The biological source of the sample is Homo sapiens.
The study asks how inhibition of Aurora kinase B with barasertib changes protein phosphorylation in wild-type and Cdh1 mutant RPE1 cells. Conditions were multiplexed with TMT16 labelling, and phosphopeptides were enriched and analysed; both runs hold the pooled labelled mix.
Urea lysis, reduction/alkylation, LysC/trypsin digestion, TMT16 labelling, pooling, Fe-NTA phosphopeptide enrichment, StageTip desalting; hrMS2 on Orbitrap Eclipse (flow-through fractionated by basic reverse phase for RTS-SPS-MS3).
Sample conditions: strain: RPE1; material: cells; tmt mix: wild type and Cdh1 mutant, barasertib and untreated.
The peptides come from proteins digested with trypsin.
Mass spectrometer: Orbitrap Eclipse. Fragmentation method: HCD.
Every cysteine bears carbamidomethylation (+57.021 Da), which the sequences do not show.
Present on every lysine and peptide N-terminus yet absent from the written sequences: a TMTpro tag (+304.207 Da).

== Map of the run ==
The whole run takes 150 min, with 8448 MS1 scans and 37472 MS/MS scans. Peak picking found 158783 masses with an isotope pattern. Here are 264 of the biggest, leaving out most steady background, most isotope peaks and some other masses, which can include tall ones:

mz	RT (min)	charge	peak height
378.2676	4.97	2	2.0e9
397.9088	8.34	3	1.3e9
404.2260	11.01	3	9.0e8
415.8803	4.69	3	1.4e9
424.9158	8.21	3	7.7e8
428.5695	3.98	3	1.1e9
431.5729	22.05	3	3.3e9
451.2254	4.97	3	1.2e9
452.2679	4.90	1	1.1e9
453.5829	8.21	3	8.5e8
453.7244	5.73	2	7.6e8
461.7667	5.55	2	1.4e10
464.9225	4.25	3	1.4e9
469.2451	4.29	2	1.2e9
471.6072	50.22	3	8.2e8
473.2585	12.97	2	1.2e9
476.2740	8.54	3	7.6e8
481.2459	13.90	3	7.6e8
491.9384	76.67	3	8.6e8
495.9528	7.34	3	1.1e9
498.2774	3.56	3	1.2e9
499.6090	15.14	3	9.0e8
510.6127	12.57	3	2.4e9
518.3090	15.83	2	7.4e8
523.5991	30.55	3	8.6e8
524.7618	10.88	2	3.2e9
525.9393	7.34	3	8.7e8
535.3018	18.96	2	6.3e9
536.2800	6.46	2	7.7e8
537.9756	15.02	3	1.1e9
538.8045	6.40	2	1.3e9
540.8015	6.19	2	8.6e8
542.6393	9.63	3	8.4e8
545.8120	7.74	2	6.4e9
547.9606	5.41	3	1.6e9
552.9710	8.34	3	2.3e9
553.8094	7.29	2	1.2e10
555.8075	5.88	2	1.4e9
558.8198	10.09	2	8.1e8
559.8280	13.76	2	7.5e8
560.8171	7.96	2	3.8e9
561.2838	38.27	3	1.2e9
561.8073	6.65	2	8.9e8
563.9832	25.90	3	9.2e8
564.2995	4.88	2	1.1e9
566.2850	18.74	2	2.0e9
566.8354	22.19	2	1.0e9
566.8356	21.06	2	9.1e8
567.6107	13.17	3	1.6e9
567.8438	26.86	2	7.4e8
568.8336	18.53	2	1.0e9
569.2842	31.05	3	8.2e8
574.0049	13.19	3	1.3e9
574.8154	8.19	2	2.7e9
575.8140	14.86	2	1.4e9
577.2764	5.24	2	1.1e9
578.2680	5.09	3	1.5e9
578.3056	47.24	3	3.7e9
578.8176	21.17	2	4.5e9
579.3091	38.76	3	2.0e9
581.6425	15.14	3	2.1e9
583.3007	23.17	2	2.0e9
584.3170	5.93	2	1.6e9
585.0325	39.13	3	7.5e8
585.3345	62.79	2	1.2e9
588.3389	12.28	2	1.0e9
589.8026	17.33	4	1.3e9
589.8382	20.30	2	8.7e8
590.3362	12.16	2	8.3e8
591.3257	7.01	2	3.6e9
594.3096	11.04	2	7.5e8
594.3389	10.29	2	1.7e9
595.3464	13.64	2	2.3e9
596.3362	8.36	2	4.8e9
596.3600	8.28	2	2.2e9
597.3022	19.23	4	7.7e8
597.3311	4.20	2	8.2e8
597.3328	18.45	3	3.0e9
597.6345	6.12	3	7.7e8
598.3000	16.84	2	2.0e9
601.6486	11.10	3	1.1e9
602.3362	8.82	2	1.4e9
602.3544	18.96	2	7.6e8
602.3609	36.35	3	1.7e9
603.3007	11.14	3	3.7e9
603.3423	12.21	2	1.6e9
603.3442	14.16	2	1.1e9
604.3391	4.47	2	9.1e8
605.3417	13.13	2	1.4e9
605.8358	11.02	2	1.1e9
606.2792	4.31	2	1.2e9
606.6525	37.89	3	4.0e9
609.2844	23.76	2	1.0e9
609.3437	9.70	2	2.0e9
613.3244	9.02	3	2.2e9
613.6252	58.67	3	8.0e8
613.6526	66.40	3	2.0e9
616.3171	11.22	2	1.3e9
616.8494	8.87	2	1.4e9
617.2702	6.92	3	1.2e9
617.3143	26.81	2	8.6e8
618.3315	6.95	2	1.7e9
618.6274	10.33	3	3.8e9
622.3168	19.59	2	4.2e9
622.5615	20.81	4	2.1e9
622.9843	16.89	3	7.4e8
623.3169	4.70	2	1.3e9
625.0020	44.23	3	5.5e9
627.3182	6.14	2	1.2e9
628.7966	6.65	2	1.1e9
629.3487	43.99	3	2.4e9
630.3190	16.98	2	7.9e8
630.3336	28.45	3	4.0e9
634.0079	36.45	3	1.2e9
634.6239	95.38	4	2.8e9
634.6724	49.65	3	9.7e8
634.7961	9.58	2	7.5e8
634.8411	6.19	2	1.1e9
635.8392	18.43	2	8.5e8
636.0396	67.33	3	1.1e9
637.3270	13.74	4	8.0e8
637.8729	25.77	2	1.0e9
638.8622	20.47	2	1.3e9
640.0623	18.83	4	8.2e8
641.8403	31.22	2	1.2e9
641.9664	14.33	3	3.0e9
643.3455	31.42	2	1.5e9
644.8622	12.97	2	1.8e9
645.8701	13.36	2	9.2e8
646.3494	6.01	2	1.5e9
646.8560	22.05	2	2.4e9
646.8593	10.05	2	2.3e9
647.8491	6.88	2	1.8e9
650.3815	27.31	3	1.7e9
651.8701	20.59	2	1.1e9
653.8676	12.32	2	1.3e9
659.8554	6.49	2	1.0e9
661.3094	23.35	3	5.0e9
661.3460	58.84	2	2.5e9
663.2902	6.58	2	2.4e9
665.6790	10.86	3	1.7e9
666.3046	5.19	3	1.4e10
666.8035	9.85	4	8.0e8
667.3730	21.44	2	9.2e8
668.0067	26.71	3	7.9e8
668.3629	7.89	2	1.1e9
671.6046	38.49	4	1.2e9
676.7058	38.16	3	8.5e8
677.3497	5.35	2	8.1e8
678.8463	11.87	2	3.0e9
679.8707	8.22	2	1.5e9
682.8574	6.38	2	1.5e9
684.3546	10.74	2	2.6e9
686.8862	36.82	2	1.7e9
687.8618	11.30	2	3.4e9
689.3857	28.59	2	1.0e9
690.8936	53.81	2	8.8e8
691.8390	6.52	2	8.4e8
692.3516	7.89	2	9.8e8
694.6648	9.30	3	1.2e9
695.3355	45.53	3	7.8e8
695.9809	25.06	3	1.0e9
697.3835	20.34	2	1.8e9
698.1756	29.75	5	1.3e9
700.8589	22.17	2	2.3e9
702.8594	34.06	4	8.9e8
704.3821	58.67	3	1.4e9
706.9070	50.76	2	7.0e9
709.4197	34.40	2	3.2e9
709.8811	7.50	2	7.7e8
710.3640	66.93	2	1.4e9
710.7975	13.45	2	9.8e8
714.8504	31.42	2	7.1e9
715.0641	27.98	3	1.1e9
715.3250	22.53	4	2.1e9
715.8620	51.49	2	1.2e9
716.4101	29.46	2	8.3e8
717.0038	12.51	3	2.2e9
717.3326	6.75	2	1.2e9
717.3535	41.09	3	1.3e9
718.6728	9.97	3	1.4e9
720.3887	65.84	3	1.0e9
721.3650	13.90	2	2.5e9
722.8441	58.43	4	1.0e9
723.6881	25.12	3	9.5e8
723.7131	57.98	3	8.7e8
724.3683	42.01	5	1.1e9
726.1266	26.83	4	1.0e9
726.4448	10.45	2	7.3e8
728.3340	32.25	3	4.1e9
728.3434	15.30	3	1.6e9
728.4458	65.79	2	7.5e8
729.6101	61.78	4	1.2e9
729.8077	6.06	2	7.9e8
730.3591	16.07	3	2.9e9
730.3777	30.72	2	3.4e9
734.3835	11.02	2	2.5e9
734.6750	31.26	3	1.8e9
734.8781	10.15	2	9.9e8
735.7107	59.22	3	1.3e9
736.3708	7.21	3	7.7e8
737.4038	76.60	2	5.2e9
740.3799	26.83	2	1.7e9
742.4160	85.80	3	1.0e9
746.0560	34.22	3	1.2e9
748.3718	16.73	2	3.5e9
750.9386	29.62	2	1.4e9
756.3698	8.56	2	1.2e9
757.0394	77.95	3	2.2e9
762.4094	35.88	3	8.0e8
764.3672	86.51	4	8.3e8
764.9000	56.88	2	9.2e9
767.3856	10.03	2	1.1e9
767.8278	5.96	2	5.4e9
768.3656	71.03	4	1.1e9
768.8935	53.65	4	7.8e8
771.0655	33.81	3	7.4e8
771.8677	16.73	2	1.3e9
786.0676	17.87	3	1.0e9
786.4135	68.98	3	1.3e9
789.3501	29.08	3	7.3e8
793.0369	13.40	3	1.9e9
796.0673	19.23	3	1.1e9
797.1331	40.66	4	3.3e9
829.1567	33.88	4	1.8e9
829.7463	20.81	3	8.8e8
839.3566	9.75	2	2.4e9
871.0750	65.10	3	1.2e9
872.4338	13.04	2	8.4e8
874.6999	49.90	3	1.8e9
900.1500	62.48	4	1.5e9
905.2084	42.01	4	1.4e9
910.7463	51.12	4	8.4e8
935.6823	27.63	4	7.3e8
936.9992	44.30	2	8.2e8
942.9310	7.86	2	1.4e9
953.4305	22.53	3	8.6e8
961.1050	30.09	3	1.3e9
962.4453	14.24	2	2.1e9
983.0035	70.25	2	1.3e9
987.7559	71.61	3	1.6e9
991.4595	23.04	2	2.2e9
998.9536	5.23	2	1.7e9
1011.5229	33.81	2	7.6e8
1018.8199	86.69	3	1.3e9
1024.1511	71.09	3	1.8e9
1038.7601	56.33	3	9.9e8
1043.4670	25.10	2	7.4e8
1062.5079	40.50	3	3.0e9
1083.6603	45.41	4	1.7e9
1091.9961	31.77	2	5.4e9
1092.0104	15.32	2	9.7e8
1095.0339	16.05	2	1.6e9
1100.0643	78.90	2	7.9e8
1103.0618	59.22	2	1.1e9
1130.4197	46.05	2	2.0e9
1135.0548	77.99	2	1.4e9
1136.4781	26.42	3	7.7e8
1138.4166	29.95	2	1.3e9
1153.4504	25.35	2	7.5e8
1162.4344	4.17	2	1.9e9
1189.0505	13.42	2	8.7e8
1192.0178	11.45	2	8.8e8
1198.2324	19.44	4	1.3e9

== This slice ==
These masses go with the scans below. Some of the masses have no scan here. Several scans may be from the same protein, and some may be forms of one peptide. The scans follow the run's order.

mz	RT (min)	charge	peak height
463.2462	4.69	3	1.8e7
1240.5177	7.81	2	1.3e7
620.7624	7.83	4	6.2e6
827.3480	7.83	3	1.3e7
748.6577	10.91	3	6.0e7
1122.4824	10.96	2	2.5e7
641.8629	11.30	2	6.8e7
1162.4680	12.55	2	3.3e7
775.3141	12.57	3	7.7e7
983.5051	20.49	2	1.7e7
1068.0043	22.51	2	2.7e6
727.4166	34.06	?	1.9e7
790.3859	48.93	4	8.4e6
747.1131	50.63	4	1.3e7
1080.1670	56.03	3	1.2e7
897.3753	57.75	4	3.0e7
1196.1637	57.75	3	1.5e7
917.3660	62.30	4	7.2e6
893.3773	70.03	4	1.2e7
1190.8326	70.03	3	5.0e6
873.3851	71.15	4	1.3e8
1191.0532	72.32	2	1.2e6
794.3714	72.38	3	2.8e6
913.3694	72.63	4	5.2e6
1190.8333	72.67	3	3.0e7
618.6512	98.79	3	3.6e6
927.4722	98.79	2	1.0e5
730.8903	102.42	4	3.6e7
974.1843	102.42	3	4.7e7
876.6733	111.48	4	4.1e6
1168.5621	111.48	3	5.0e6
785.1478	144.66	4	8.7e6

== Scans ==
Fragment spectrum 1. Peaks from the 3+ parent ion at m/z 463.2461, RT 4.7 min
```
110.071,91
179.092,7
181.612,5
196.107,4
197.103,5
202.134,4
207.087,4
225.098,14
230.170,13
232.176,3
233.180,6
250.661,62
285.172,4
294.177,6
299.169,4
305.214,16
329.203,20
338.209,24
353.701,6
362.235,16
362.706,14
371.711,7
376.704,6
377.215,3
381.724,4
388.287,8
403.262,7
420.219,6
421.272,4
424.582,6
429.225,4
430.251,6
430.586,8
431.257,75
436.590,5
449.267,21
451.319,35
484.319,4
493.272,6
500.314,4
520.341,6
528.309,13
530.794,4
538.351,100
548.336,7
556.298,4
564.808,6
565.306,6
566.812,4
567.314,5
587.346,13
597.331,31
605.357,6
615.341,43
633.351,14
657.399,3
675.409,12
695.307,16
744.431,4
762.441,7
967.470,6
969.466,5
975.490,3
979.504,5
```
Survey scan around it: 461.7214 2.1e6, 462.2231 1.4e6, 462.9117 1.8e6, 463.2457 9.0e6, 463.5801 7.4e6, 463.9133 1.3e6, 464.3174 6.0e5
Annotated peaks: 451.319: y1; 538.351: y2; 675.409: y3; 338.209: y3^2+; 762.441: y4; 381.724: y4^2+; 430.251: y5^2+; 362.235: b1; 520.341: y2-H2O; 657.399: y3-H2O; 329.203: y3-H2O^2+; 744.431: y4-H2O; 431.257: b2-H3PO4; 528.309: b3-H3PO4; 615.341: b4-H3PO4; 695.307: b4-H2O; 376.704: b5-H3PO4^2+; 420.219: b6-H3PO4^2+; 430.586: p-H3PO4^3+; 197.103: int. SH-CO; 207.087: int. SH-H2O; 225.098: int. SH; 110.071: H immonium; 305.214: cleaved tag
Leading candidate: GS(ph)PSHSK
Match confidence: near certain, 99%
Protein: Mediator of RNA polymerase II transcription subunit 1 (MED1, Q15648)

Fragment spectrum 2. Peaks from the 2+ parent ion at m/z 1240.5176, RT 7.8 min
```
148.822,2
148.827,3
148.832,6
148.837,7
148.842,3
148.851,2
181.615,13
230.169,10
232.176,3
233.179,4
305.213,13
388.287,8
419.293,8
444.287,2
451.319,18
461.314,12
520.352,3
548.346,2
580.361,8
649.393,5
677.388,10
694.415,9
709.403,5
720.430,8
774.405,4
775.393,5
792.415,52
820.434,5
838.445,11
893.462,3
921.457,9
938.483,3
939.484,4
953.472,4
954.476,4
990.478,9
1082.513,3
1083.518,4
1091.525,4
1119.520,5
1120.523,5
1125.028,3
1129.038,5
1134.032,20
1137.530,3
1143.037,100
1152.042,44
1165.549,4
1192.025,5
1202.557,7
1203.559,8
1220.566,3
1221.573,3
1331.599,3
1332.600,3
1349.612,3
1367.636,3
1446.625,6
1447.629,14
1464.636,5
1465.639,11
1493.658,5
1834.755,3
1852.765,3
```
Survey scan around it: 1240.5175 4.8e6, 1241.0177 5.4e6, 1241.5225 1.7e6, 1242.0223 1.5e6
Annotated peaks: 451.319: y1; 580.361: y2; 709.403: y3; 838.445: y4; 953.472: y5; 1082.513: y6; 461.314: b1; 548.346: b2; 677.388: b3; 792.415: b4; 921.457: b5; 820.434: y4-H2O; 1165.549: y7-H3PO4; 774.405: b4-H2O; 775.393: b4-NH3; 990.478: b6-H3PO4; 1119.520: b7-H3PO4; 520.352: a2; 649.393: a3; 893.462: a5; 305.213: cleaved tag; 954.476: y5 isotope; 1120.523: b7-H3PO4 isotope
Leading candidate: RSEDES(ph)ET(ph)EDEEEK
Match confidence: near certain, 99%
Protein: DNA replication licensing factor MCM3 (MCM3, P25205)

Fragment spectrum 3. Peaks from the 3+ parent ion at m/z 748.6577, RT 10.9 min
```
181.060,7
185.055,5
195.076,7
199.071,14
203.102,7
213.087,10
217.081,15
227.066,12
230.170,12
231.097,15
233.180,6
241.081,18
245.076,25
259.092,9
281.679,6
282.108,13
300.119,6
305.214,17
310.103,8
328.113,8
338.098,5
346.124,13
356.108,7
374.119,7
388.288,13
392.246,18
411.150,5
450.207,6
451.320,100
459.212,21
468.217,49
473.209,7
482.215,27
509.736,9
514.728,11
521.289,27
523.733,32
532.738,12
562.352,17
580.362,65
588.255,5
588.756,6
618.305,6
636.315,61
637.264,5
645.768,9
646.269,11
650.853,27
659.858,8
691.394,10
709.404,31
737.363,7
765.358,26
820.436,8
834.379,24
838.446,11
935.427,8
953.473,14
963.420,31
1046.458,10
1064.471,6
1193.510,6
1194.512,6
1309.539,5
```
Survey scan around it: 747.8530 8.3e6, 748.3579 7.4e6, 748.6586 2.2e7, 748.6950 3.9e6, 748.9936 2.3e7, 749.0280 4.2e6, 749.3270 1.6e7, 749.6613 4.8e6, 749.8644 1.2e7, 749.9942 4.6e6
Relative to scan 2, this peptide measures about 236.07 Da lighter. The peaks in common include that scan's y1, y2, y3, y4 and y5.
Annotated peaks: 451.320: y1; 580.362: y2; 709.404: y3; 838.446: y4; 953.473: y5; 392.246: b1; 521.289: b2; 636.315: b3; 765.358: b4; 562.352: y2-H2O; 281.679: y2-H2O^2+; 691.394: y3-H2O; 820.436: y4-H2O; 618.305: b3-H2O; 834.379: b5-H3PO4; 963.420: b6-H3PO4; 1064.471: b7-H3PO4; 1193.510: b8-H3PO4; 737.363: a4; 203.102: int. ET-CO; 213.087: int. ET-H2O; 217.081: int. ED-CO; 227.066: int. ED-H2O; 231.097: int. ET; 241.081: int. EE-H2O; 245.076: int. ED; 259.092: int. EE; 328.113: int. TED-H2O; 346.124: int. TED; 356.108: int. EDE-H2O; 374.119: int. EDE; 305.214: cleaved tag; 1194.512: b8-H3PO4 isotope
Leading candidate: SEDES(ph)ETEDEEEK
Match confidence: near certain, 98%
Protein: DNA replication licensing factor MCM3 (MCM3, P25205)

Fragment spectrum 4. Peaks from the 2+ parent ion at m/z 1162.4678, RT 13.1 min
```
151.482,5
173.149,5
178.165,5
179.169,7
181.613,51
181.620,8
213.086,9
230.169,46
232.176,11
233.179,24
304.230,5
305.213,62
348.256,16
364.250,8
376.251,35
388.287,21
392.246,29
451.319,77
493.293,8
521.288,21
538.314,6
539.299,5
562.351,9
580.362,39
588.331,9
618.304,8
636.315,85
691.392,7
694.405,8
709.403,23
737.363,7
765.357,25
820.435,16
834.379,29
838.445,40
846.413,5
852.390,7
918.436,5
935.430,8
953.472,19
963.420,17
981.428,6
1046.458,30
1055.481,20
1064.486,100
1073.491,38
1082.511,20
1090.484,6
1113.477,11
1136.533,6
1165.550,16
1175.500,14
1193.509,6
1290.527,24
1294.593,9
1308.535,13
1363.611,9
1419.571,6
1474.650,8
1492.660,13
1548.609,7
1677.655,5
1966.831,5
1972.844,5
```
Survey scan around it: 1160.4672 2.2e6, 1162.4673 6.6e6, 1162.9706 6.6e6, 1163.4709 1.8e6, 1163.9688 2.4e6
Compared with scan 3, this peptide measures about 79.97 Da heavier. Shared peaks include that scan's b2, b3, b4, y1, y2, y3, y4 and y5.
Annotated peaks: 451.319: y1; 580.362: y2; 709.403: y3; 838.445: y4; 953.472: y5; 1082.511: y6; 392.246: b1; 521.288: b2; 636.315: b3; 765.357: b4; 562.351: y2-H2O; 691.392: y3-H2O; 820.435: y4-H2O; 1165.550: y7-H3PO4; 1294.593: y8-H3PO4; 618.304: b3-H2O; 834.379: b5-H3PO4; 963.420: b6-H3PO4; 364.250: a1; 493.293: a2; 737.363: a4; 1113.477: p-H3PO4^2+; 305.213: cleaved tag
Leading candidate: SEDES(ph)ET(ph)EDEEEK
Match confidence: near certain, 99%
Protein: DNA replication licensing factor MCM3 (MCM3, P25205)

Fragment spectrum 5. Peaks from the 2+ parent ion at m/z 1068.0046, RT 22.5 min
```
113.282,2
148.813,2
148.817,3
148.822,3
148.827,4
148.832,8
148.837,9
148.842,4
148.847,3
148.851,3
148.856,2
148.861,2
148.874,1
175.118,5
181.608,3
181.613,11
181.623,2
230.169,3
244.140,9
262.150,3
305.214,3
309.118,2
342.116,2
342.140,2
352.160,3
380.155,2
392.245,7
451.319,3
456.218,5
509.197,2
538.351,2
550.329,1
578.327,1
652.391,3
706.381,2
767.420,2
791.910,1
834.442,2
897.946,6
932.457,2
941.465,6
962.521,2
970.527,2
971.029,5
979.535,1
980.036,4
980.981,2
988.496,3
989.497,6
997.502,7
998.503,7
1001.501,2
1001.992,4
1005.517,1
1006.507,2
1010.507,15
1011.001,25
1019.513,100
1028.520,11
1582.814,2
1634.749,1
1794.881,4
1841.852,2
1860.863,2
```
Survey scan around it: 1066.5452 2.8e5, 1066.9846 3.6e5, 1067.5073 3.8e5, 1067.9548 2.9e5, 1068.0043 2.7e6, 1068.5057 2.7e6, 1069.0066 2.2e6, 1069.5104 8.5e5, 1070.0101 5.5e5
Annotated peaks: 175.118: y1; 342.116: y2; 392.245: b1; 578.327: b2; 706.381: b3; 834.442: b4; 244.140: y2-H3PO4; 456.218: y4-H3PO4; 1019.513: b6-NH3; 550.329: a2; 305.214: cleaved tag
Leading candidate: SWQQTTFQNRPDS(ph)R
Match confidence: near certain, 98%
Protein: Histone-lysine N-methyltransferase SETD2 (SETD2, Q9BYW2)

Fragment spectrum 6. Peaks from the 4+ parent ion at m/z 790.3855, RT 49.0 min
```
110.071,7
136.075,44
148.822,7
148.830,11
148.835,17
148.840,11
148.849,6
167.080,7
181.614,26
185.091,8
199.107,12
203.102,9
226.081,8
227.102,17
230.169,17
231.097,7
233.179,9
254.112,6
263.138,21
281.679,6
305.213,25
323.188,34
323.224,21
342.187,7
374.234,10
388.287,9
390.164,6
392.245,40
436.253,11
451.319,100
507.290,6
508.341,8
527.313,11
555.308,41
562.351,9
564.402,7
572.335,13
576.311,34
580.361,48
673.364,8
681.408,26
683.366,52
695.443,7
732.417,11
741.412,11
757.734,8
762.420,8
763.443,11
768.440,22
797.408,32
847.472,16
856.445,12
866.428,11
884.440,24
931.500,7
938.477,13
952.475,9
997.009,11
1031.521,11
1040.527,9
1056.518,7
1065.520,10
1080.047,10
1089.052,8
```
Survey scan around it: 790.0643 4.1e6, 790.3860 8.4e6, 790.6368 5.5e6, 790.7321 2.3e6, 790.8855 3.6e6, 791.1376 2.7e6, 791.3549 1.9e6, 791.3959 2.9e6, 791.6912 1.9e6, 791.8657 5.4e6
Annotated peaks: 451.319: y1; 580.361: y2; 681.408: y3; 768.440: y4; 931.500: y5; 762.420: y10^2+; 847.472: y12^2+; 392.245: b1; 555.308: b2; 683.366: b3; 797.408: b4; 884.440: b5; 562.351: y2-H2O; 281.679: y2-H2O^2+; 997.009: y15-H3PO4^2+; 1040.527: y16-H3PO4^2+; 1089.052: y17-H3PO4^2+; 866.428: b5-H2O; 952.475: b15-H3PO4^2+; 1065.520: b17-H3PO4^2+; 527.313: a2; 856.445: a5; 167.080: int. SP-H2O; 185.091: int. SP; 199.107: int. PE-CO; 203.102: int. TE-CO; 227.102: int. PE; 231.097: int. TE; 390.164: int. PEY; 136.075: Y immonium; 305.213: cleaved tag
Leading candidate: SYQNSPSS(ph)DDGIRPLPEYSTEK
Match confidence: likely, 70%
Alternative assignments: SYQNSPS(ph)SDDGIRPLPEYSTEK - long shot, 25%
Same sequence; the site is what is uncertain.
Protein: Mediator of RNA polymerase II transcription subunit 1 (MED1, Q15648)

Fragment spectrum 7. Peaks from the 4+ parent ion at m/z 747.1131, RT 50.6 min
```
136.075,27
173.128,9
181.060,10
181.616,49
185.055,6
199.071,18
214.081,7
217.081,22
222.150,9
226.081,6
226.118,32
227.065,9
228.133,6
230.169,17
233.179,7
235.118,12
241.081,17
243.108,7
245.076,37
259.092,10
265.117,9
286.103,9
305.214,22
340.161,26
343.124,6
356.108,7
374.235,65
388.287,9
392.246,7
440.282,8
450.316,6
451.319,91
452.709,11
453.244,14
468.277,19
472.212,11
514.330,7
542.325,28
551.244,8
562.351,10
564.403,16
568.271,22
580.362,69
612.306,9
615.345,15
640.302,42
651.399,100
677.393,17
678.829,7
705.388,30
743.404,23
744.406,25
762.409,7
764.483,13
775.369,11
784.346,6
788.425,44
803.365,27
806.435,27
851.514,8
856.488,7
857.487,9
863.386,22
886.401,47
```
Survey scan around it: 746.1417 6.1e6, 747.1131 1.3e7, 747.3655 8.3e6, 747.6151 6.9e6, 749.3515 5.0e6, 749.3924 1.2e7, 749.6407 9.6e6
Annotated peaks: 451.319: y1; 580.362: y2; 651.399: y3; 764.483: y4; 851.514: y5; 472.212: b1; 640.302: b3; 803.365: b4; 562.351: y2-H2O; 374.235: y4-NH3^2+; 542.325: b3-H3PO4; 705.388: b4-H3PO4; 806.435: b5-H3PO4; 886.401: b5-H2O; 612.306: a3; 775.369: a4; 199.071: int. SE-H2O; 217.081: int. SE; 226.118: int. PQ; 228.133: int. NL; 243.108: int. QN; 265.117: int. YT; 340.161: int. PQN; 453.244: int. PQNL; 568.271: int. PQNLD; 136.075: Y immonium; 305.214: cleaved tag
Leading candidate: S(ph)PAYTPQNLDSESESGSSIAEK
Match confidence: very likely, 90%
Protein: Mediator of RNA polymerase II transcription subunit 1 (MED1, Q15648)

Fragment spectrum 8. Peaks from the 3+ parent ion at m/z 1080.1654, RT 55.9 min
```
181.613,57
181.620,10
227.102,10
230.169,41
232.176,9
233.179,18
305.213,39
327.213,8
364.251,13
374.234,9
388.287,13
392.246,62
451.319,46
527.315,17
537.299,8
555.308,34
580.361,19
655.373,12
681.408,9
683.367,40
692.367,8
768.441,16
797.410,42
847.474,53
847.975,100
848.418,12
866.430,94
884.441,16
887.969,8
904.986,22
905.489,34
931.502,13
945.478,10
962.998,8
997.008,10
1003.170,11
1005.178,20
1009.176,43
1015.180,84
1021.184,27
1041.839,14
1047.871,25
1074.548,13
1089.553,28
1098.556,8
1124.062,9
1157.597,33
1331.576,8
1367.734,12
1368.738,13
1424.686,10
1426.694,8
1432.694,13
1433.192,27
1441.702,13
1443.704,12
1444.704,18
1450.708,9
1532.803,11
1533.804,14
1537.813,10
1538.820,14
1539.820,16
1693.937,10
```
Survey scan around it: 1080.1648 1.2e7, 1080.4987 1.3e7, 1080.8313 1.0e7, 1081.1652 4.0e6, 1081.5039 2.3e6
Annotated peaks: 451.319: y1; 580.361: y2; 681.408: y3; 768.441: y4; 931.502: y5; 1157.597: y7; 1367.734: y9; 1693.937: y12; 847.474: y12^2+; 904.986: y13^2+; 392.246: b1; 555.308: b2; 683.367: b3; 797.410: b4; 884.441: b5; 997.008: y15-H3PO4^2+; 537.299: b2-H2O; 866.430: b5-H2O; 364.251: a1; 527.315: a2; 655.373: a3; 327.213: int. GIR; 305.213: cleaved tag; 847.975: y12^2+ isotope; 905.489: y13^2+ isotope; 1368.738: y9 isotope
Leading candidate: SYQNSPS(ph)S(ph)DDGIRPLPEYSTEK
Match confidence: likely, 80%
Alternative assignments: SYQNS(ph)PSS(ph)DDGIRPLPEYSTEK - long shot, 15%
Same sequence; the site is what is uncertain.
Protein: Mediator of RNA polymerase II transcription subunit 1 (MED1, Q15648)

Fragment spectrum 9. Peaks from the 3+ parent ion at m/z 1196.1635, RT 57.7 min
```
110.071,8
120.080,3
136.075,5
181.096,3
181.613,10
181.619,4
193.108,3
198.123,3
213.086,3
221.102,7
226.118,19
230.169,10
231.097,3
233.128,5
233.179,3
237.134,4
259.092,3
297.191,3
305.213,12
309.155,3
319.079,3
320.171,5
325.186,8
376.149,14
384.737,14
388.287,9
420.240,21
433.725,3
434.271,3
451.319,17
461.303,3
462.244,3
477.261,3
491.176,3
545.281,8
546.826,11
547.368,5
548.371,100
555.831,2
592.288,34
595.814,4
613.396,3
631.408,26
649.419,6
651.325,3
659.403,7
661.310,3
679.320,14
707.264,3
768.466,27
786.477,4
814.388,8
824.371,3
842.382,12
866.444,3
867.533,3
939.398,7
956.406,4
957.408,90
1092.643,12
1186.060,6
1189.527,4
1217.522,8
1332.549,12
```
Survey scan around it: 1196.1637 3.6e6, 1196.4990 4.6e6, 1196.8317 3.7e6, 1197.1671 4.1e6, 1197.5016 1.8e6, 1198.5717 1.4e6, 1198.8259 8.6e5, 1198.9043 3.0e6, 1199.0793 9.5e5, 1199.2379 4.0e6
Annotated peaks: 451.319: y1; 548.371: y2; 866.444: y4; 433.725: y4^2+; 595.814: y7^2+; 420.240: b1; 477.261: b2; 592.288: b3; 679.320: b4; 842.382: b5; 957.408: b6; 1217.522: b8; 1332.549: b9; 631.408: y3-H3PO4; 768.466: y4-H3PO4; 384.737: y4-H3PO4^2+; 867.533: y5-H3PO4; 434.271: y5-H3PO4^2+; 1092.643: y7-H3PO4; 546.826: y7-H3PO4^2+; 661.310: b4-H2O; 824.371: b5-H2O; 939.398: b6-H2O; 651.325: a4; 814.388: a5; 1189.527: a8; 198.123: int. PQ-CO; 213.086: int. DP; 226.118: int. PQ; 231.097: int. TE; 237.134: int. VH; 259.092: int. EE; 319.079: int. HT(ph); 325.186: int. PQV; 376.149: int. YDP; 462.244: int. PQVH; 491.176: int. DPYD; 110.071: H immonium; 120.080: F immonium; 136.075: Y immonium; 305.213: cleaved tag
Leading candidate: DGDSYDPYDFS(ph)DTEEEM(ox)PQVHT(ph)PK
Match confidence: toss-up, 60%
Alternative assignments: DGDSYDPYDFSDT(ph)EEEM(ox)PQVHT(ph)PK - long shot, 35%
Same sequence; the site is what is uncertain.
Protein: DNA replication licensing factor MCM3 (MCM3, P25205)

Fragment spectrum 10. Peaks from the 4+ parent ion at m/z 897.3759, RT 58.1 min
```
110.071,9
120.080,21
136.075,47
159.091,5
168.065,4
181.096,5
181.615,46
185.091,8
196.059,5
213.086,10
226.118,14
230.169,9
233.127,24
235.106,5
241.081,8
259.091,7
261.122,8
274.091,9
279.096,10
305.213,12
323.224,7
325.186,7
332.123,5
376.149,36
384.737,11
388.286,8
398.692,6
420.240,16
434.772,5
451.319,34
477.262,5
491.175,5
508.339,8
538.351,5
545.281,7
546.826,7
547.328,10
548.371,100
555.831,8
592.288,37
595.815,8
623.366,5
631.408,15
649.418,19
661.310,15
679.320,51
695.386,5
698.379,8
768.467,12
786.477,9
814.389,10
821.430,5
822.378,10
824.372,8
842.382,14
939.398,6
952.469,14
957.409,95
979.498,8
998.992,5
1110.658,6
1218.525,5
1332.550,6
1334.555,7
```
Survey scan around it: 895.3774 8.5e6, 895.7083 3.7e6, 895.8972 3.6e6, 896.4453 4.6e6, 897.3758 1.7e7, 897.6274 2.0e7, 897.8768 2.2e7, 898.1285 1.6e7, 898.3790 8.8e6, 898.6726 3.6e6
Annotated peaks: 451.319: y1; 548.371: y2; 649.418: y3; 786.477: y4; 1110.658: y7; 555.831: y7^2+; 420.240: b1; 477.262: b2; 592.288: b3; 679.320: b4; 842.382: b5; 957.409: b6; 1332.550: b9; 631.408: y3-H2O; 768.467: y4-H2O; 384.737: y4-H2O^2+; 546.826: y7-H2O^2+; 661.310: b4-H2O; 824.372: b5-H2O; 939.398: b6-H2O; 814.389: a5; 185.091: int. DP-CO; 213.086: int. DP; 226.118: int. PQ; 233.127: int. PY-CO; 241.081: int. EE-H2O; 259.091: int. EE; 261.122: int. PY; 279.096: int. YD; 325.186: int. PQV; 376.149: int. YDP; 491.175: int. DPYD; 110.071: H immonium; 120.080: F immonium; 136.075: Y immonium; 305.213: cleaved tag; 547.328: y7-H2O^2+ isotope
Leading candidate: DGDSYDPYDFS(ph)DT(ph)EEEM(ox)PQVHTPK
Match confidence: likely, 70%
Alternative assignments: DGDSYDPYDFS(ph)DTEEEM(ox)PQVHT(ph)PK - long shot, 10%; DGDSYDPYDFSDT(ph)EEEM(ox)PQVHT(ph)PK - long shot, 5%; DGDSYDPY(ph)DFS(ph)DTEEEM(ox)PQVHTPK - long shot, 5%
Same sequence; the site is what is uncertain.
Protein: DNA replication licensing factor MCM3 (MCM3, P25205)

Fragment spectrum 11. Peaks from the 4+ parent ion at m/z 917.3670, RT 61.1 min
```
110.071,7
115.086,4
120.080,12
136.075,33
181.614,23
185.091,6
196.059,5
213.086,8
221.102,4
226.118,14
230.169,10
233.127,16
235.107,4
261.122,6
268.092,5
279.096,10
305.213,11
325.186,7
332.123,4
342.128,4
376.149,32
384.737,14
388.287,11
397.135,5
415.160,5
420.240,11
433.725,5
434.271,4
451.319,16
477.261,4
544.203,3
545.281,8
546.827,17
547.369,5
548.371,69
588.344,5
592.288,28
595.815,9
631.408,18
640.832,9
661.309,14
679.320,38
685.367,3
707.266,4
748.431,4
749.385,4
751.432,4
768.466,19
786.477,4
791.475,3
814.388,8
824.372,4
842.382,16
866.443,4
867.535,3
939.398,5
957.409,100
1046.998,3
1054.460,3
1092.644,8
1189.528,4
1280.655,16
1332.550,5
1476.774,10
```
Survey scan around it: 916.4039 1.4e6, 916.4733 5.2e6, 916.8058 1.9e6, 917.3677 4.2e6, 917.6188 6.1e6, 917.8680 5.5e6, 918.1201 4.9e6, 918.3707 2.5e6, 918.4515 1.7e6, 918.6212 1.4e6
Annotated peaks: 451.319: y1; 548.371: y2; 866.443: y4; 433.725: y4^2+; 595.815: y7^2+; 420.240: b1; 477.261: b2; 592.288: b3; 679.320: b4; 842.382: b5; 957.409: b6; 1054.460: b7; 1332.550: b9; 631.408: y3-H3PO4; 768.466: y4-H3PO4; 384.737: y4-H3PO4^2+; 867.535: y5-H3PO4; 434.271: y5-H3PO4^2+; 1092.644: y7-H3PO4; 546.827: y7-H3PO4^2+; 749.385: y10-H3PO4^2+; 661.309: b4-H2O; 824.372: b5-H2O; 939.398: b6-H2O; 814.388: a5; 185.091: int. DP-CO; 213.086: int. DP; 226.118: int. PQ; 233.127: int. PY-CO; 261.122: int. PY; 279.096: int. YD; 325.186: int. PQV; 376.149: int. YDP; 110.071: H immonium; 120.080: F immonium; 136.075: Y immonium; 305.213: cleaved tag
Leading candidate: DGDSYDPYDFS(ph)DT(ph)EEEM(ox)PQVHT(ph)PK
Match confidence: very likely, 90%
Protein: DNA replication licensing factor MCM3 (MCM3, P25205)

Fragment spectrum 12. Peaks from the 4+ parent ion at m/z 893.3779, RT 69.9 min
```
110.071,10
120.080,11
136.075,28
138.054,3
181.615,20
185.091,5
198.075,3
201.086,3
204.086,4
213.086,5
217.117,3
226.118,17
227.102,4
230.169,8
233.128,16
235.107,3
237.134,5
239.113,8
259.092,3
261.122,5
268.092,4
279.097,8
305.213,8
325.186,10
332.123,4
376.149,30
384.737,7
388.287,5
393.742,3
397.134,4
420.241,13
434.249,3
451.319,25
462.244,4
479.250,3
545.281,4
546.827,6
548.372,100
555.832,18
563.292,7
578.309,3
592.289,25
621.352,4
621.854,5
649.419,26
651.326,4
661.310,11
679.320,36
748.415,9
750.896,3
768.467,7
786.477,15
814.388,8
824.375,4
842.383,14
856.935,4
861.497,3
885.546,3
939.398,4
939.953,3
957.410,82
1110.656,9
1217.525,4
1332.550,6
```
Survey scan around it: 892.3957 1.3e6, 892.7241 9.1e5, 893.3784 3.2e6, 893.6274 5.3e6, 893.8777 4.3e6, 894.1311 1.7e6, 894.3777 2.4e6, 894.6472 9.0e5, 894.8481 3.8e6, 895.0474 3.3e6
Relative to scan 11, this peptide measures about 95.96 Da lighter. Shared peaks include that scan's b1, b3, b4, b5, b6, b9, y1 and y2.
Annotated peaks: 451.319: y1; 548.372: y2; 649.419: y3; 786.477: y4; 393.742: y4^2+; 885.546: y5; 1110.656: y7; 555.832: y7^2+; 621.352: y8^2+; 420.241: b1; 592.289: b3; 679.320: b4; 842.383: b5; 957.410: b6; 1217.525: b8; 1332.550: b9; 768.467: y4-H2O; 384.737: y4-H2O^2+; 546.827: y7-H2O^2+; 661.310: b4-H2O; 824.375: b5-H2O; 939.398: b6-H2O; 651.326: a4; 814.388: a5; 185.091: int. DP-CO; 213.086: int. DP; 226.118: int. PQ; 233.128: int. PY-CO; 237.134: int. VH; 239.113: int. HT; 259.092: int. EE; 261.122: int. PY; 279.097: int. YD; 325.186: int. PQV; 376.149: int. YDP; 462.244: int. PQVH; 563.292: int. PQVHT; 110.071: H immonium; 120.080: F immonium; 136.075: Y immonium; 305.213: cleaved tag; 621.854: y8^2+ isotope
Leading candidate: DGDSYDPYDFS(ph)DT(ph)EEEMPQVHTPK
Match confidence: near certain, 98%
Protein: DNA replication licensing factor MCM3 (MCM3, P25205)

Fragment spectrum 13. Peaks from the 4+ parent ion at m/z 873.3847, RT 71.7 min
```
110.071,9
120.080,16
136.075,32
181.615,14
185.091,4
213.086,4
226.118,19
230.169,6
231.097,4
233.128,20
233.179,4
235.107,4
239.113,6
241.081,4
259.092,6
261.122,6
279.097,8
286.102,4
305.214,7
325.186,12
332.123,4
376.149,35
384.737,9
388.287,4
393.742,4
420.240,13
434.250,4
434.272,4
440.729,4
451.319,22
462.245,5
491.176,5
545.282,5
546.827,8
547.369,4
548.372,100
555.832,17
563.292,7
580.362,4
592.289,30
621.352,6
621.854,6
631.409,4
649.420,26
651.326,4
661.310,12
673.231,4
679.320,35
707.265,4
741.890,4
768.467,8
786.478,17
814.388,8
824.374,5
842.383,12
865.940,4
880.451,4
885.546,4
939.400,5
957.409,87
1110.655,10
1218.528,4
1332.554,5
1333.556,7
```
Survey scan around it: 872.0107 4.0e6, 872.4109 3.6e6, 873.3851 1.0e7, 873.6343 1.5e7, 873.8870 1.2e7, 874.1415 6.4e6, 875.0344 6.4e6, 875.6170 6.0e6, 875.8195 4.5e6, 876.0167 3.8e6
Relative to scan 12, the neutral mass is about 79.97 Da lighter. The peaks in common include that scan's y2, y3, y4, y4^2+, y5, y7, y7^2+ and y8^2+.
Annotated peaks: 451.319: y1; 548.372: y2; 649.420: y3; 786.478: y4; 393.742: y4^2+; 885.546: y5; 1110.655: y7; 555.832: y7^2+; 621.352: y8^2+; 420.240: b1; 592.289: b3; 679.320: b4; 842.383: b5; 957.409: b6; 1332.554: b9; 631.409: y3-H2O; 768.467: y4-H2O; 384.737: y4-H2O^2+; 434.272: y5-H2O^2+; 546.827: y7-H2O^2+; 661.310: b4-H2O; 824.374: b5-H2O; 939.400: b6-H2O; 651.326: a4; 814.388: a5; 185.091: int. DP-CO; 213.086: int. DP; 226.118: int. PQ; 231.097: int. TE; 233.128: int. PY-CO; 239.113: int. HT; 241.081: int. EE-H2O; 259.092: int. EE; 261.122: int. PY; 279.097: int. YD; 325.186: int. PQV; 376.149: int. YDP; 462.245: int. PQVH; 491.176: int. DPYD; 563.292: int. PQVHT; 110.071: H immonium; 120.080: F immonium; 136.075: Y immonium; 305.214: cleaved tag; 621.854: y8^2+ isotope; 1333.556: b9 isotope
Leading candidate: DGDSYDPYDFS(ph)DTEEEMPQVHTPK
Match confidence: likely, 70%
Alternative assignments: DGDSYDPYDFSDT(ph)EEEMPQVHTPK - long shot, 30%
Same sequence; the site is what is uncertain.
Protein: DNA replication licensing factor MCM3 (MCM3, P25205)

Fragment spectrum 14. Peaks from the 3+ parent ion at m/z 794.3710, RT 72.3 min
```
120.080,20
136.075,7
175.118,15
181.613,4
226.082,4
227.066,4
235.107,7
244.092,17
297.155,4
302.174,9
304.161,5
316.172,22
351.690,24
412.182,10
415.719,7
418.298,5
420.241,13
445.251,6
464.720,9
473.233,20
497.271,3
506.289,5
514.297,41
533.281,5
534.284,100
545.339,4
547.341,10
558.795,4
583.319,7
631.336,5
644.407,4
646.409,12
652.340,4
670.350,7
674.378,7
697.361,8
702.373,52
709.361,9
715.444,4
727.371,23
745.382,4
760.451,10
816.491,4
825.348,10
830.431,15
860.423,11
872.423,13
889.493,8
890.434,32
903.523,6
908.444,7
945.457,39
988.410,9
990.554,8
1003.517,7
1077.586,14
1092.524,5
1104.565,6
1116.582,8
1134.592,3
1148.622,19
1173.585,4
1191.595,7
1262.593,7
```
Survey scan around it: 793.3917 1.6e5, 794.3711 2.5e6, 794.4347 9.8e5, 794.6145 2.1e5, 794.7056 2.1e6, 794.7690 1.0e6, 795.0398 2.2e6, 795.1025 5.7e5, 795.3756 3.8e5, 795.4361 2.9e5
Annotated peaks: 175.118: y1; 304.161: y2; 514.297: y4; 825.348: y7; 988.410: y8; 420.241: b1; 534.284: b2; 631.336: b3; 702.373: b4; 830.431: b5; 945.457: b6; 1092.524: b7; 497.271: y4-NH3; 583.319: y5-H3PO4; 670.350: y6-H3PO4; 727.371: y7-H3PO4; 890.434: y8-H3PO4; 1003.517: y9-H3PO4; 1104.565: y10-H3PO4; 1191.595: y11-H3PO4; 1262.593: b9-H2O; 506.289: a2; 674.378: a4; 235.107: int. FS; 244.092: int. QD; 297.155: int. PAQ; 412.182: int. PAQD; 120.080: F immonium; 136.075: Y immonium
Leading candidate: DNPAQDFSTLYGSS(ph)PLER
Match confidence: very likely, 95%
Protein: Mediator of RNA polymerase II transcription subunit 1 (MED1, Q15648)

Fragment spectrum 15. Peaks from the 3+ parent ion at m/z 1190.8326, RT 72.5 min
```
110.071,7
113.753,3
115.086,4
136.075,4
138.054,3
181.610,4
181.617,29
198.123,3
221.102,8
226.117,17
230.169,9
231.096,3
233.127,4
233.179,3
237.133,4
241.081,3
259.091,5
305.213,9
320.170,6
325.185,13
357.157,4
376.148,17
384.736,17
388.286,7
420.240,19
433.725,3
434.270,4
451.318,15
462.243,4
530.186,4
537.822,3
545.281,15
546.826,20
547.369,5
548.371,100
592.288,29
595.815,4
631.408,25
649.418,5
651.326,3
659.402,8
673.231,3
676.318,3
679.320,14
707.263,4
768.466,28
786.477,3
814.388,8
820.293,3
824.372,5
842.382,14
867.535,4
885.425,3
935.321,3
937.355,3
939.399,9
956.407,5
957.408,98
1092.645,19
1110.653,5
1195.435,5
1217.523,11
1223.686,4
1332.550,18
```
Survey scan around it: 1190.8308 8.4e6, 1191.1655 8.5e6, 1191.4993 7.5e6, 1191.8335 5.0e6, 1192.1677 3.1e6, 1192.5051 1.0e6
The same neutral mass as scan 12, at another charge, but 3 min later. A modification may sit on another residue here, which would move the fragments between the two sites. Recurring here: that scan's b3, b4, b5, b6, b8, b9, y1 and y2.
Annotated peaks: 451.318: y1; 548.371: y2; 433.725: y4^2+; 595.815: y7^2+; 420.240: b1; 592.288: b3; 679.320: b4; 842.382: b5; 957.408: b6; 1217.523: b8; 1332.550: b9; 631.408: y3-H3PO4; 768.466: y4-H3PO4; 384.736: y4-H3PO4^2+; 867.535: y5-H3PO4; 434.270: y5-H3PO4^2+; 1092.645: y7-H3PO4; 546.826: y7-H3PO4^2+; 1223.686: y8-H3PO4; 824.372: b5-H2O; 939.399: b6-H2O; 651.326: a4; 814.388: a5; 198.123: int. PQ-CO; 226.117: int. PQ; 231.096: int. TE; 237.133: int. VH; 241.081: int. EE-H2O; 259.091: int. EE; 325.185: int. PQV; 357.157: int. MPQ; 376.148: int. YDP; 462.243: int. PQVH; 110.071: H immonium; 136.075: Y immonium; 305.213: cleaved tag
Leading candidate: DGDSYDPYDFS(ph)DTEEEMPQVHT(ph)PK
Match confidence: toss-up, 60%
Alternative assignments: DGDSYDPYDFSDT(ph)EEEMPQVHT(ph)PK - toss-up, 40%
Same sequence; the site is what is uncertain.
Protein: DNA replication licensing factor MCM3 (MCM3, P25205)

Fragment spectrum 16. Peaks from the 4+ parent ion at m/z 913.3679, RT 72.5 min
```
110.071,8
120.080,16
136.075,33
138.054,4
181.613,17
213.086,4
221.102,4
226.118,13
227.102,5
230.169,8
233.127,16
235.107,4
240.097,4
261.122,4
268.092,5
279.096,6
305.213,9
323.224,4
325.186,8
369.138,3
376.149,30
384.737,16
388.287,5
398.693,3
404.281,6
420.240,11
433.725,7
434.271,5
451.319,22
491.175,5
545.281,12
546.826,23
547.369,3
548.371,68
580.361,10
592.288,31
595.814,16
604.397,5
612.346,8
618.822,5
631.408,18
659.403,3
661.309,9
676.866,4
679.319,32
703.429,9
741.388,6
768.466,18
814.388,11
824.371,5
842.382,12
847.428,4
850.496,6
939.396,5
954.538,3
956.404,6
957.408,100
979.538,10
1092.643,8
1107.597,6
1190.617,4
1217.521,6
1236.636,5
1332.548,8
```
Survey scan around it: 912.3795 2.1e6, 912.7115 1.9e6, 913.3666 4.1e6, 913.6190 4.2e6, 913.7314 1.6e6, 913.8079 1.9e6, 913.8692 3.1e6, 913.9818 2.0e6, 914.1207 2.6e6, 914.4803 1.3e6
Against scan 12, this peptide measures about 79.96 Da heavier. Recurring here: that scan's b3, b4, b5, b6, b8, b9, y1 and y2. Shifted by that mass, divided by the ion's charge: scan 12's y4^2+ to 433.725, y7 to 1190.617, y7^2+ to 595.814.
Annotated peaks: 451.319: y1; 548.371: y2; 433.725: y4^2+; 1190.617: y7; 595.814: y7^2+; 420.240: b1; 592.288: b3; 679.319: b4; 842.382: b5; 957.408: b6; 1217.521: b8; 1332.548: b9; 631.408: y3-H3PO4; 768.466: y4-H3PO4; 384.737: y4-H3PO4^2+; 434.271: y5-H3PO4^2+; 1092.643: y7-H3PO4; 546.826: y7-H3PO4^2+; 612.346: y8-H3PO4^2+; 676.866: y9-H3PO4^2+; 741.388: y10-H3PO4^2+; 661.309: b4-H2O; 824.371: b5-H2O; 939.396: b6-H2O; 814.388: a5; 213.086: int. DP; 226.118: int. PQ; 233.127: int. PY-CO; 261.122: int. PY; 279.096: int. YD; 325.186: int. PQV; 376.149: int. YDP; 491.175: int. DPYD; 110.071: H immonium; 120.080: F immonium; 136.075: Y immonium; 305.213: cleaved tag
Leading candidate: DGDSYDPYDFS(ph)DT(ph)EEEMPQVHT(ph)PK
Match confidence: very likely, 90%
Protein: DNA replication licensing factor MCM3 (MCM3, P25205)

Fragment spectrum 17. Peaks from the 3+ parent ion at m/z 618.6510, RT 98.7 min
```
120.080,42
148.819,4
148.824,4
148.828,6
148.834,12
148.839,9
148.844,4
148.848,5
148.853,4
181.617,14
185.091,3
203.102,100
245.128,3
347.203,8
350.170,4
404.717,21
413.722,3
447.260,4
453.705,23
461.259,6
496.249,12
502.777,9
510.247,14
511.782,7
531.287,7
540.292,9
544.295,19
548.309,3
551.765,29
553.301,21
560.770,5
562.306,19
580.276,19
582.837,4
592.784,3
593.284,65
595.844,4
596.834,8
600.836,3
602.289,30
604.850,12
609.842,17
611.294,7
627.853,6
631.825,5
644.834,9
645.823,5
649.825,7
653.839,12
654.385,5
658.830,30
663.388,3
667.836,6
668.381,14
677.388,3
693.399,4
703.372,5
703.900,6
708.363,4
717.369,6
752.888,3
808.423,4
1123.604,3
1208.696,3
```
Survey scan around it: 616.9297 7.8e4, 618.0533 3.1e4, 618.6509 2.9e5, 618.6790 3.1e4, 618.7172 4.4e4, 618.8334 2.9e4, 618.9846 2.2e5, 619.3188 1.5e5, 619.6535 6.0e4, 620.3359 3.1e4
Annotated peaks: 203.102: y2; 350.170: y3; 453.705: b4^2+; 510.247: b5^2+; 560.770: b6^2+; 611.294: b7^2+; 667.836: b8^2+; 717.369: b9^2+; 752.888: b10^2+; 185.091: y2-H2O; 693.399: b3-H3PO4; 347.203: b3-H3PO4^2+; 808.423: b4-H3PO4; 404.717: b4-H3PO4^2+; 461.259: b5-H3PO4^2+; 511.782: b6-H3PO4^2+; 551.765: b6-H2O^2+; 1123.604: b7-H3PO4; 562.306: b7-H3PO4^2+; 602.289: b7-H2O^2+; 658.830: b8-H2O^2+; 668.381: b9-H3PO4^2+; 708.363: b9-H2O^2+; 703.900: b10-H3PO4^2+; 245.128: int. FP; 120.080: F immonium
Leading candidate: RYS(ph)DLTTLVAFPS
Match confidence: near certain, 99%
Protein: DNA replication licensing factor MCM3 (MCM3, P25205)

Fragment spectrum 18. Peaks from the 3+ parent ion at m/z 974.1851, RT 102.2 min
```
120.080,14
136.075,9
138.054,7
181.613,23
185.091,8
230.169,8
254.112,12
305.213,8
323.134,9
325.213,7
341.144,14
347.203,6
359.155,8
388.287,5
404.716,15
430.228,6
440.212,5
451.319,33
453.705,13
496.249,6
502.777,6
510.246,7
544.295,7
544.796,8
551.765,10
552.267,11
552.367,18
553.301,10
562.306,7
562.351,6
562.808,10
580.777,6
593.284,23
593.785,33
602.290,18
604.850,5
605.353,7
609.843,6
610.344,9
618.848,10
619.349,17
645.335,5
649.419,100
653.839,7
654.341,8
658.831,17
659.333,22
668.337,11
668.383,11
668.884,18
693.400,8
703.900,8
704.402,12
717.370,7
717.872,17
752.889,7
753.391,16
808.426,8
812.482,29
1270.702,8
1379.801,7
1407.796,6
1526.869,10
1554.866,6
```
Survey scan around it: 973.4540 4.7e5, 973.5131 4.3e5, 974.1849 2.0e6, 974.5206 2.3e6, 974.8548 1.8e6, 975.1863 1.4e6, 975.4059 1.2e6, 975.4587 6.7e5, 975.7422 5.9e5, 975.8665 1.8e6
Compared with scan 17, the neutral mass is about 1066.60 Da heavier. Shared peaks include scan 17's b4^2+, b5^2+, b9^2+ and b10^2+.
Annotated peaks: 451.319: y1; 552.367: y2; 649.419: y3; 325.213: y3^2+; 812.482: y4; 453.705: b4^2+; 510.246: b5^2+; 717.370: b9^2+; 752.889: b10^2+; 693.400: b3-H3PO4; 347.203: b3-H3PO4^2+; 808.426: b4-H3PO4; 404.716: b4-H3PO4^2+; 551.765: b6-H2O^2+; 562.306: b7-H3PO4^2+; 602.290: b7-H2O^2+; 618.848: b8-H3PO4^2+; 658.831: b8-H2O^2+; 668.383: b9-H3PO4^2+; 703.900: b10-H3PO4^2+; 185.091: int. PS; 359.155: int. PSSS; 120.080: F immonium; 136.075: Y immonium; 305.213: cleaved tag; 552.267: b6-H2O^2+ isotope; 562.808: b7-H3PO4^2+ isotope; 659.333: b8-H2O^2+ isotope; 704.402: b10-H3PO4^2+ isotope
Leading candidate: RYS(ph)DLTTLVAFPSSSVYPTK
Match confidence: near certain, 99%
Protein: DNA replication licensing factor MCM3 (MCM3, P25205)

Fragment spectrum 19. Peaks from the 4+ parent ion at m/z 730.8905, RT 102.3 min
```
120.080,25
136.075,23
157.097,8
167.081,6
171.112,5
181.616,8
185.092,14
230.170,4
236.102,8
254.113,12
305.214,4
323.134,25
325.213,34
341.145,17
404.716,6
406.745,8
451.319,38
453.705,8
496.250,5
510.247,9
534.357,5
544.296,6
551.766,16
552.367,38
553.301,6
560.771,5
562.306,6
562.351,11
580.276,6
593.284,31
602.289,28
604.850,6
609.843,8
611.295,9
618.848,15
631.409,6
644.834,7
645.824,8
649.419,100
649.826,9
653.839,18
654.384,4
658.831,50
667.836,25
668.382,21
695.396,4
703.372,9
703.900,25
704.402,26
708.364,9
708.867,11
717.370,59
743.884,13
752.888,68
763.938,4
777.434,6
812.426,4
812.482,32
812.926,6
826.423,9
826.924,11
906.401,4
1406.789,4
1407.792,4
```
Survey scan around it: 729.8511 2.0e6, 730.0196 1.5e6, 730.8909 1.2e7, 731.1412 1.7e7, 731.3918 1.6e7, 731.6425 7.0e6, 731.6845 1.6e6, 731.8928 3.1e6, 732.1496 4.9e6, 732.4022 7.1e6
Same neutral mass as scan 18, at another charge and at about the same time. Shared peaks include scan 18's b5^2+, b9^2+, b10^2+, y1, y2, y3, y3^2+ and y4.
Annotated peaks: 451.319: y1; 552.367: y2; 649.419: y3; 325.213: y3^2+; 812.482: y4; 406.745: y4^2+; 906.401: b4; 453.705: b4^2+; 510.247: b5^2+; 560.771: b6^2+; 611.295: b7^2+; 667.836: b8^2+; 717.370: b9^2+; 752.888: b10^2+; 826.423: b11^2+; 534.357: y2-H2O; 631.409: y3-H2O; 404.716: b4-H3PO4^2+; 551.766: b6-H2O^2+; 562.306: b7-H3PO4^2+; 602.289: b7-H2O^2+; 618.848: b8-H3PO4^2+; 658.831: b8-H2O^2+; 668.382: b9-H3PO4^2+; 708.364: b9-H2O^2+; 1406.789: b10-H3PO4; 703.900: b10-H3PO4^2+; 743.884: b10-H2O^2+; 777.434: b11-H3PO4^2+; 157.097: int. PS-CO; 167.081: int. PS-H2O; 171.112: int. VA; 185.092: int. PS; 120.080: F immonium; 136.075: Y immonium; 305.214: cleaved tag; 704.402: b10-H3PO4^2+ isotope; 708.867: b9-H2O^2+ isotope; 826.924: b11^2+ isotope; 1407.792: b10-H3PO4 isotope
Leading candidate: RYS(ph)DLTTLVAFPSSSVYPTK
Match confidence: near certain, 99%
Protein: DNA replication licensing factor MCM3 (MCM3, P25205)

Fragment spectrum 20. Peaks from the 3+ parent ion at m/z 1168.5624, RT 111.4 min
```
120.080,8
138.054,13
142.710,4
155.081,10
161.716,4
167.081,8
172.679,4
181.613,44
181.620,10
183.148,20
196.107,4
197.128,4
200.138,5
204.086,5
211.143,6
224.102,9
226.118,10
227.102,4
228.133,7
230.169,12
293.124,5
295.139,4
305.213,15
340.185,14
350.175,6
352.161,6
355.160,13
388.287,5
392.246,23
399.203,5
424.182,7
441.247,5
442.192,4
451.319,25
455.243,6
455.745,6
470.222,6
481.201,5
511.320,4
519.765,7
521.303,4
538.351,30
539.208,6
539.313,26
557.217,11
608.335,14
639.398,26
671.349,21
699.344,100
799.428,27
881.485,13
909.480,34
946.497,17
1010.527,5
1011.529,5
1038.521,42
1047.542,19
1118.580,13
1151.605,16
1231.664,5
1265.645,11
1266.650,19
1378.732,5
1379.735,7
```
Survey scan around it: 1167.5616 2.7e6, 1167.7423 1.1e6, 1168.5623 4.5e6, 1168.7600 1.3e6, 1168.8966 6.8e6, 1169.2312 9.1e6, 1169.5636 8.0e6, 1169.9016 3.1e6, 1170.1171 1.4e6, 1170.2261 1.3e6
Annotated peaks: 451.319: y1; 538.351: y2; 639.398: y3; 799.428: y4; 946.497: y5; 1047.542: y6; 1118.580: y7; 1231.664: y8; 392.246: b1; 539.313: b2; 699.344: b3; 909.480: b5; 1038.521: b6; 1151.605: b7; 1265.645: b8; 1378.732: b9; 521.303: b2-H2O; 511.320: a2; 671.349: a3; 881.485: a5; 1010.527: a6; 155.081: int. PG; 183.148: int. PI-CO; 200.138: int. LN-CO; 211.143: int. PI; 226.118: int. PGA; 228.133: int. LN; 340.185: int. PIE; 355.160: int. PGAE; 442.192: int. PGAES; 557.217: int. PGAESD; 120.080: F immonium; 305.213: cleaved tag; 1011.529: a6 isotope; 1379.735: b9 isotope
Leading candidate: SFCPIELNINGS(ph)PGAESDLATFCTSK
Match confidence: very likely, 85%
Alternative assignments: SFCPIELNINGSPGAES(ph)DLATFCTSK - long shot, 15%
Same sequence; the site is what is uncertain.
Protein: Histone-lysine N-methyltransferase SETD2 (SETD2, Q9BYW2)

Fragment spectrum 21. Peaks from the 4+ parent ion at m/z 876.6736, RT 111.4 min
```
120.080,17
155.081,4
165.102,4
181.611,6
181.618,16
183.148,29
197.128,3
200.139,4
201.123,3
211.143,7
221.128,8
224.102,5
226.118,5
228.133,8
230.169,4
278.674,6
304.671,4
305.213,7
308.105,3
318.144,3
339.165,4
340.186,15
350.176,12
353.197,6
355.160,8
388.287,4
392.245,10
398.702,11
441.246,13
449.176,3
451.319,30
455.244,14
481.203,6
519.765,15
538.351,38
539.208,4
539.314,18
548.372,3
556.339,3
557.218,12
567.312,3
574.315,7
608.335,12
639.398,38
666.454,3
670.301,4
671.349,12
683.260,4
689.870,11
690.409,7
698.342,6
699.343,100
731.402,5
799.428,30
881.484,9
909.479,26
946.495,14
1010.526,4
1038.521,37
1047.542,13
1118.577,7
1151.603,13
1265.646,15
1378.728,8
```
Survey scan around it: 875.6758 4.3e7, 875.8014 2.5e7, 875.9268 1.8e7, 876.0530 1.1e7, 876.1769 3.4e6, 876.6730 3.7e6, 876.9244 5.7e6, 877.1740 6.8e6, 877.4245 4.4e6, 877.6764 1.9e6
The same neutral mass as scan 20, in a different charge state and at about the same time. Shared peaks include that scan's b9, y1, y2, y3, y4, y5, y6 and y7.
Annotated peaks: 451.319: y1; 538.351: y2; 639.398: y3; 799.428: y4; 946.495: y5; 1047.542: y6; 1118.577: y7; 392.245: b1; 539.314: b2; 699.343: b3; 909.479: b5; 1038.521: b6; 1151.603: b7; 1265.646: b8; 1378.728: b9; 671.349: a3; 881.484: a5; 1010.526: a6; 155.081: int. PG; 183.148: int. PI-CO; 200.139: int. LN-CO; 211.143: int. PI; 226.118: int. PGA; 228.133: int. LN; 308.105: int. FC; 340.186: int. PIE; 355.160: int. PGAE; 557.218: int. PGAESD; 567.312: int. PIELN; 120.080: F immonium; 305.213: cleaved tag
Leading candidate: SFCPIELNINGS(ph)PGAESDLATFCTSK
Match confidence: very likely, 85%
Alternative assignments: SFCPIELNINGSPGAES(ph)DLATFCTSK - long shot, 15%
Same sequence; the site is what is uncertain.
Protein: Histone-lysine N-methyltransferase SETD2 (SETD2, Q9BYW2)

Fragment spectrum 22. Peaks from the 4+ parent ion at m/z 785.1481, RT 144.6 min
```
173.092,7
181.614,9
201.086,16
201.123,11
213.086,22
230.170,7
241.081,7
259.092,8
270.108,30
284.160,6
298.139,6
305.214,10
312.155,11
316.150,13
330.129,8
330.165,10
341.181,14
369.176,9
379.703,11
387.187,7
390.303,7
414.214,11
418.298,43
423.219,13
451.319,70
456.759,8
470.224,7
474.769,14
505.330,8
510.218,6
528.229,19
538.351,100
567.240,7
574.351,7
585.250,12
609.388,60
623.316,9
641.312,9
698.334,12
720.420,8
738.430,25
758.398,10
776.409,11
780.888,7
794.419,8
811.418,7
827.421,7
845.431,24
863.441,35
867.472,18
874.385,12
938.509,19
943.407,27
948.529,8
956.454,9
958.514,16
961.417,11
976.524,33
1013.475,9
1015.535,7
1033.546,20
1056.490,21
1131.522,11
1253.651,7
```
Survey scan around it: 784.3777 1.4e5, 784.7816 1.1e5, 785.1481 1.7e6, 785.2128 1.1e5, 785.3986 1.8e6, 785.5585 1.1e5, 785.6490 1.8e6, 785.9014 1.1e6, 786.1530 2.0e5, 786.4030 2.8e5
Annotated peaks: 451.319: y1; 538.351: y2; 609.388: y3; 738.430: y4; 867.472: y5; 938.509: y6; 1253.651: y9; 418.298: b1; 505.330: b2; 874.385: b5; 961.417: b6; 1131.522: b8; 720.420: y4-H2O; 574.351: b3-H3PO4; 776.409: b5-H3PO4; 863.441: b6-H3PO4; 943.407: b6-H2O; 976.524: b7-H3PO4; 1056.490: b7-H2O; 1033.546: b8-H3PO4; 390.303: a1; 780.888: p-NH3^4+; 173.092: int. AE-CO; 201.086: int. AE; 201.123: int. SI; 213.086: int. PD; 241.081: int. EE-H2O; 259.092: int. EE; 270.108: int. GPD; 298.139: int. DSI-H2O; 312.155: int. PDV; 316.150: int. DSI; 330.129: int. AEE; 330.165: int. TDI; 369.176: int. GPDV; 387.187: int. SDIA; 528.229: int. PDVTD; 641.312: int. PDVTDI; 305.214: cleaved tag
Leading candidate: LSS(ph)SDSIGPDVTDILSDIAEEASK
Match confidence: likely, 70%
Alternative assignments: LSSS(ph)DSIGPDVTDILSDIAEEASK - long shot, 25%
Same sequence; the site is what is uncertain.
Protein: Mediator of RNA polymerase II transcription subunit 1 (MED1, Q15648)

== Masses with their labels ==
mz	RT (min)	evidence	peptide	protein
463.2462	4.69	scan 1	GS(ph)PSHSK	MED1
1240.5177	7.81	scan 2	RSEDES(ph)ET(ph)EDEEEK	MCM3
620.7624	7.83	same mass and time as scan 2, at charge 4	RSEDES(ph)ET(ph)EDEEEK	MCM3
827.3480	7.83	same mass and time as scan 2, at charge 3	RSEDES(ph)ET(ph)EDEEEK	MCM3
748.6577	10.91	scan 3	SEDES(ph)ETEDEEEK	MCM3
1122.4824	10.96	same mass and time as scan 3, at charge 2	SEDES(ph)ETEDEEEK	MCM3
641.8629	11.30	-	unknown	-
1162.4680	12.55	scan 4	SEDES(ph)ET(ph)EDEEEK	MCM3
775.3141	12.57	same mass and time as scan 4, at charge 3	SEDES(ph)ET(ph)EDEEEK	MCM3
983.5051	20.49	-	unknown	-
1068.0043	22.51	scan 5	SWQQTTFQNRPDS(ph)R	SETD2
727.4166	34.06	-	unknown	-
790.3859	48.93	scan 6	SYQNSPSS(ph)DDGIRPLPEYSTEK (site uncertain)	MED1
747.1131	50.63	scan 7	S(ph)PAYTPQNLDSESESGSSIAEK	MED1
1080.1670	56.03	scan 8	SYQNSPS(ph)S(ph)DDGIRPLPEYSTEK (site uncertain)	MED1
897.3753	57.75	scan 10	DGDSYDPYDFS(ph)DT(ph)EEEM(ox)PQVHTPK (site uncertain)	MCM3
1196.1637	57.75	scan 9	DGDSYDPYDFS(ph)DTEEEM(ox)PQVHT(ph)PK (site uncertain)	MCM3
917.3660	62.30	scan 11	DGDSYDPYDFS(ph)DT(ph)EEEM(ox)PQVHT(ph)PK	MCM3
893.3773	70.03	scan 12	DGDSYDPYDFS(ph)DT(ph)EEEMPQVHTPK	MCM3
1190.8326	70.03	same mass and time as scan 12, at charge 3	DGDSYDPYDFS(ph)DT(ph)EEEMPQVHTPK	MCM3
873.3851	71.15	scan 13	DGDSYDPYDFS(ph)DTEEEMPQVHTPK (site uncertain)	MCM3
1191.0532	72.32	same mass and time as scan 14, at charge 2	DNPAQDFSTLYGSS(ph)PLER	MED1
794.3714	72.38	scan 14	DNPAQDFSTLYGSS(ph)PLER	MED1
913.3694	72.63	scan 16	DGDSYDPYDFS(ph)DT(ph)EEEMPQVHT(ph)PK	MCM3
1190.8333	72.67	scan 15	DGDSYDPYDFS(ph)DTEEEMPQVHT(ph)PK (site uncertain)	MCM3
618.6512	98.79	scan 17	RYS(ph)DLTTLVAFPS	MCM3
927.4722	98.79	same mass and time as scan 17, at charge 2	RYS(ph)DLTTLVAFPS	MCM3
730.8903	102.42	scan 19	RYS(ph)DLTTLVAFPSSSVYPTK	MCM3
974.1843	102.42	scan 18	RYS(ph)DLTTLVAFPSSSVYPTK	MCM3
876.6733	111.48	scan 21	SFCPIELNINGS(ph)PGAESDLATFCTSK (site uncertain)	SETD2
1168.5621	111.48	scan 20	SFCPIELNINGS(ph)PGAESDLATFCTSK (site uncertain)	SETD2
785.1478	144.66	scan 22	LSS(ph)SDSIGPDVTDILSDIAEEASK (site uncertain)	MED1

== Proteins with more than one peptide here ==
- Scans 1, 6, 7, 8, 14 and 22: 5 peptides of Mediator of RNA polymerase II transcription subunit 1 (MED1, Q15648). These scans cover residues 651-668, 769-792 and 1446-1496 of its 1581 residues.
- Scans 2, 3, 4, 9, 10, 11, 12, 13, 15, 16, 17, 18 and 19: 5 peptides of DNA replication licensing factor MCM3 (MCM3, P25205). These scans cover residues 158-177, 667-680 and 701-724 of its 808 residues.
- Scans 5, 20 and 21: 2 peptides of Histone-lysine N-methyltransferase SETD2 (SETD2, Q9BYW2). These scans cover residues 665-690 and 1216-1229 of its 2564 residues.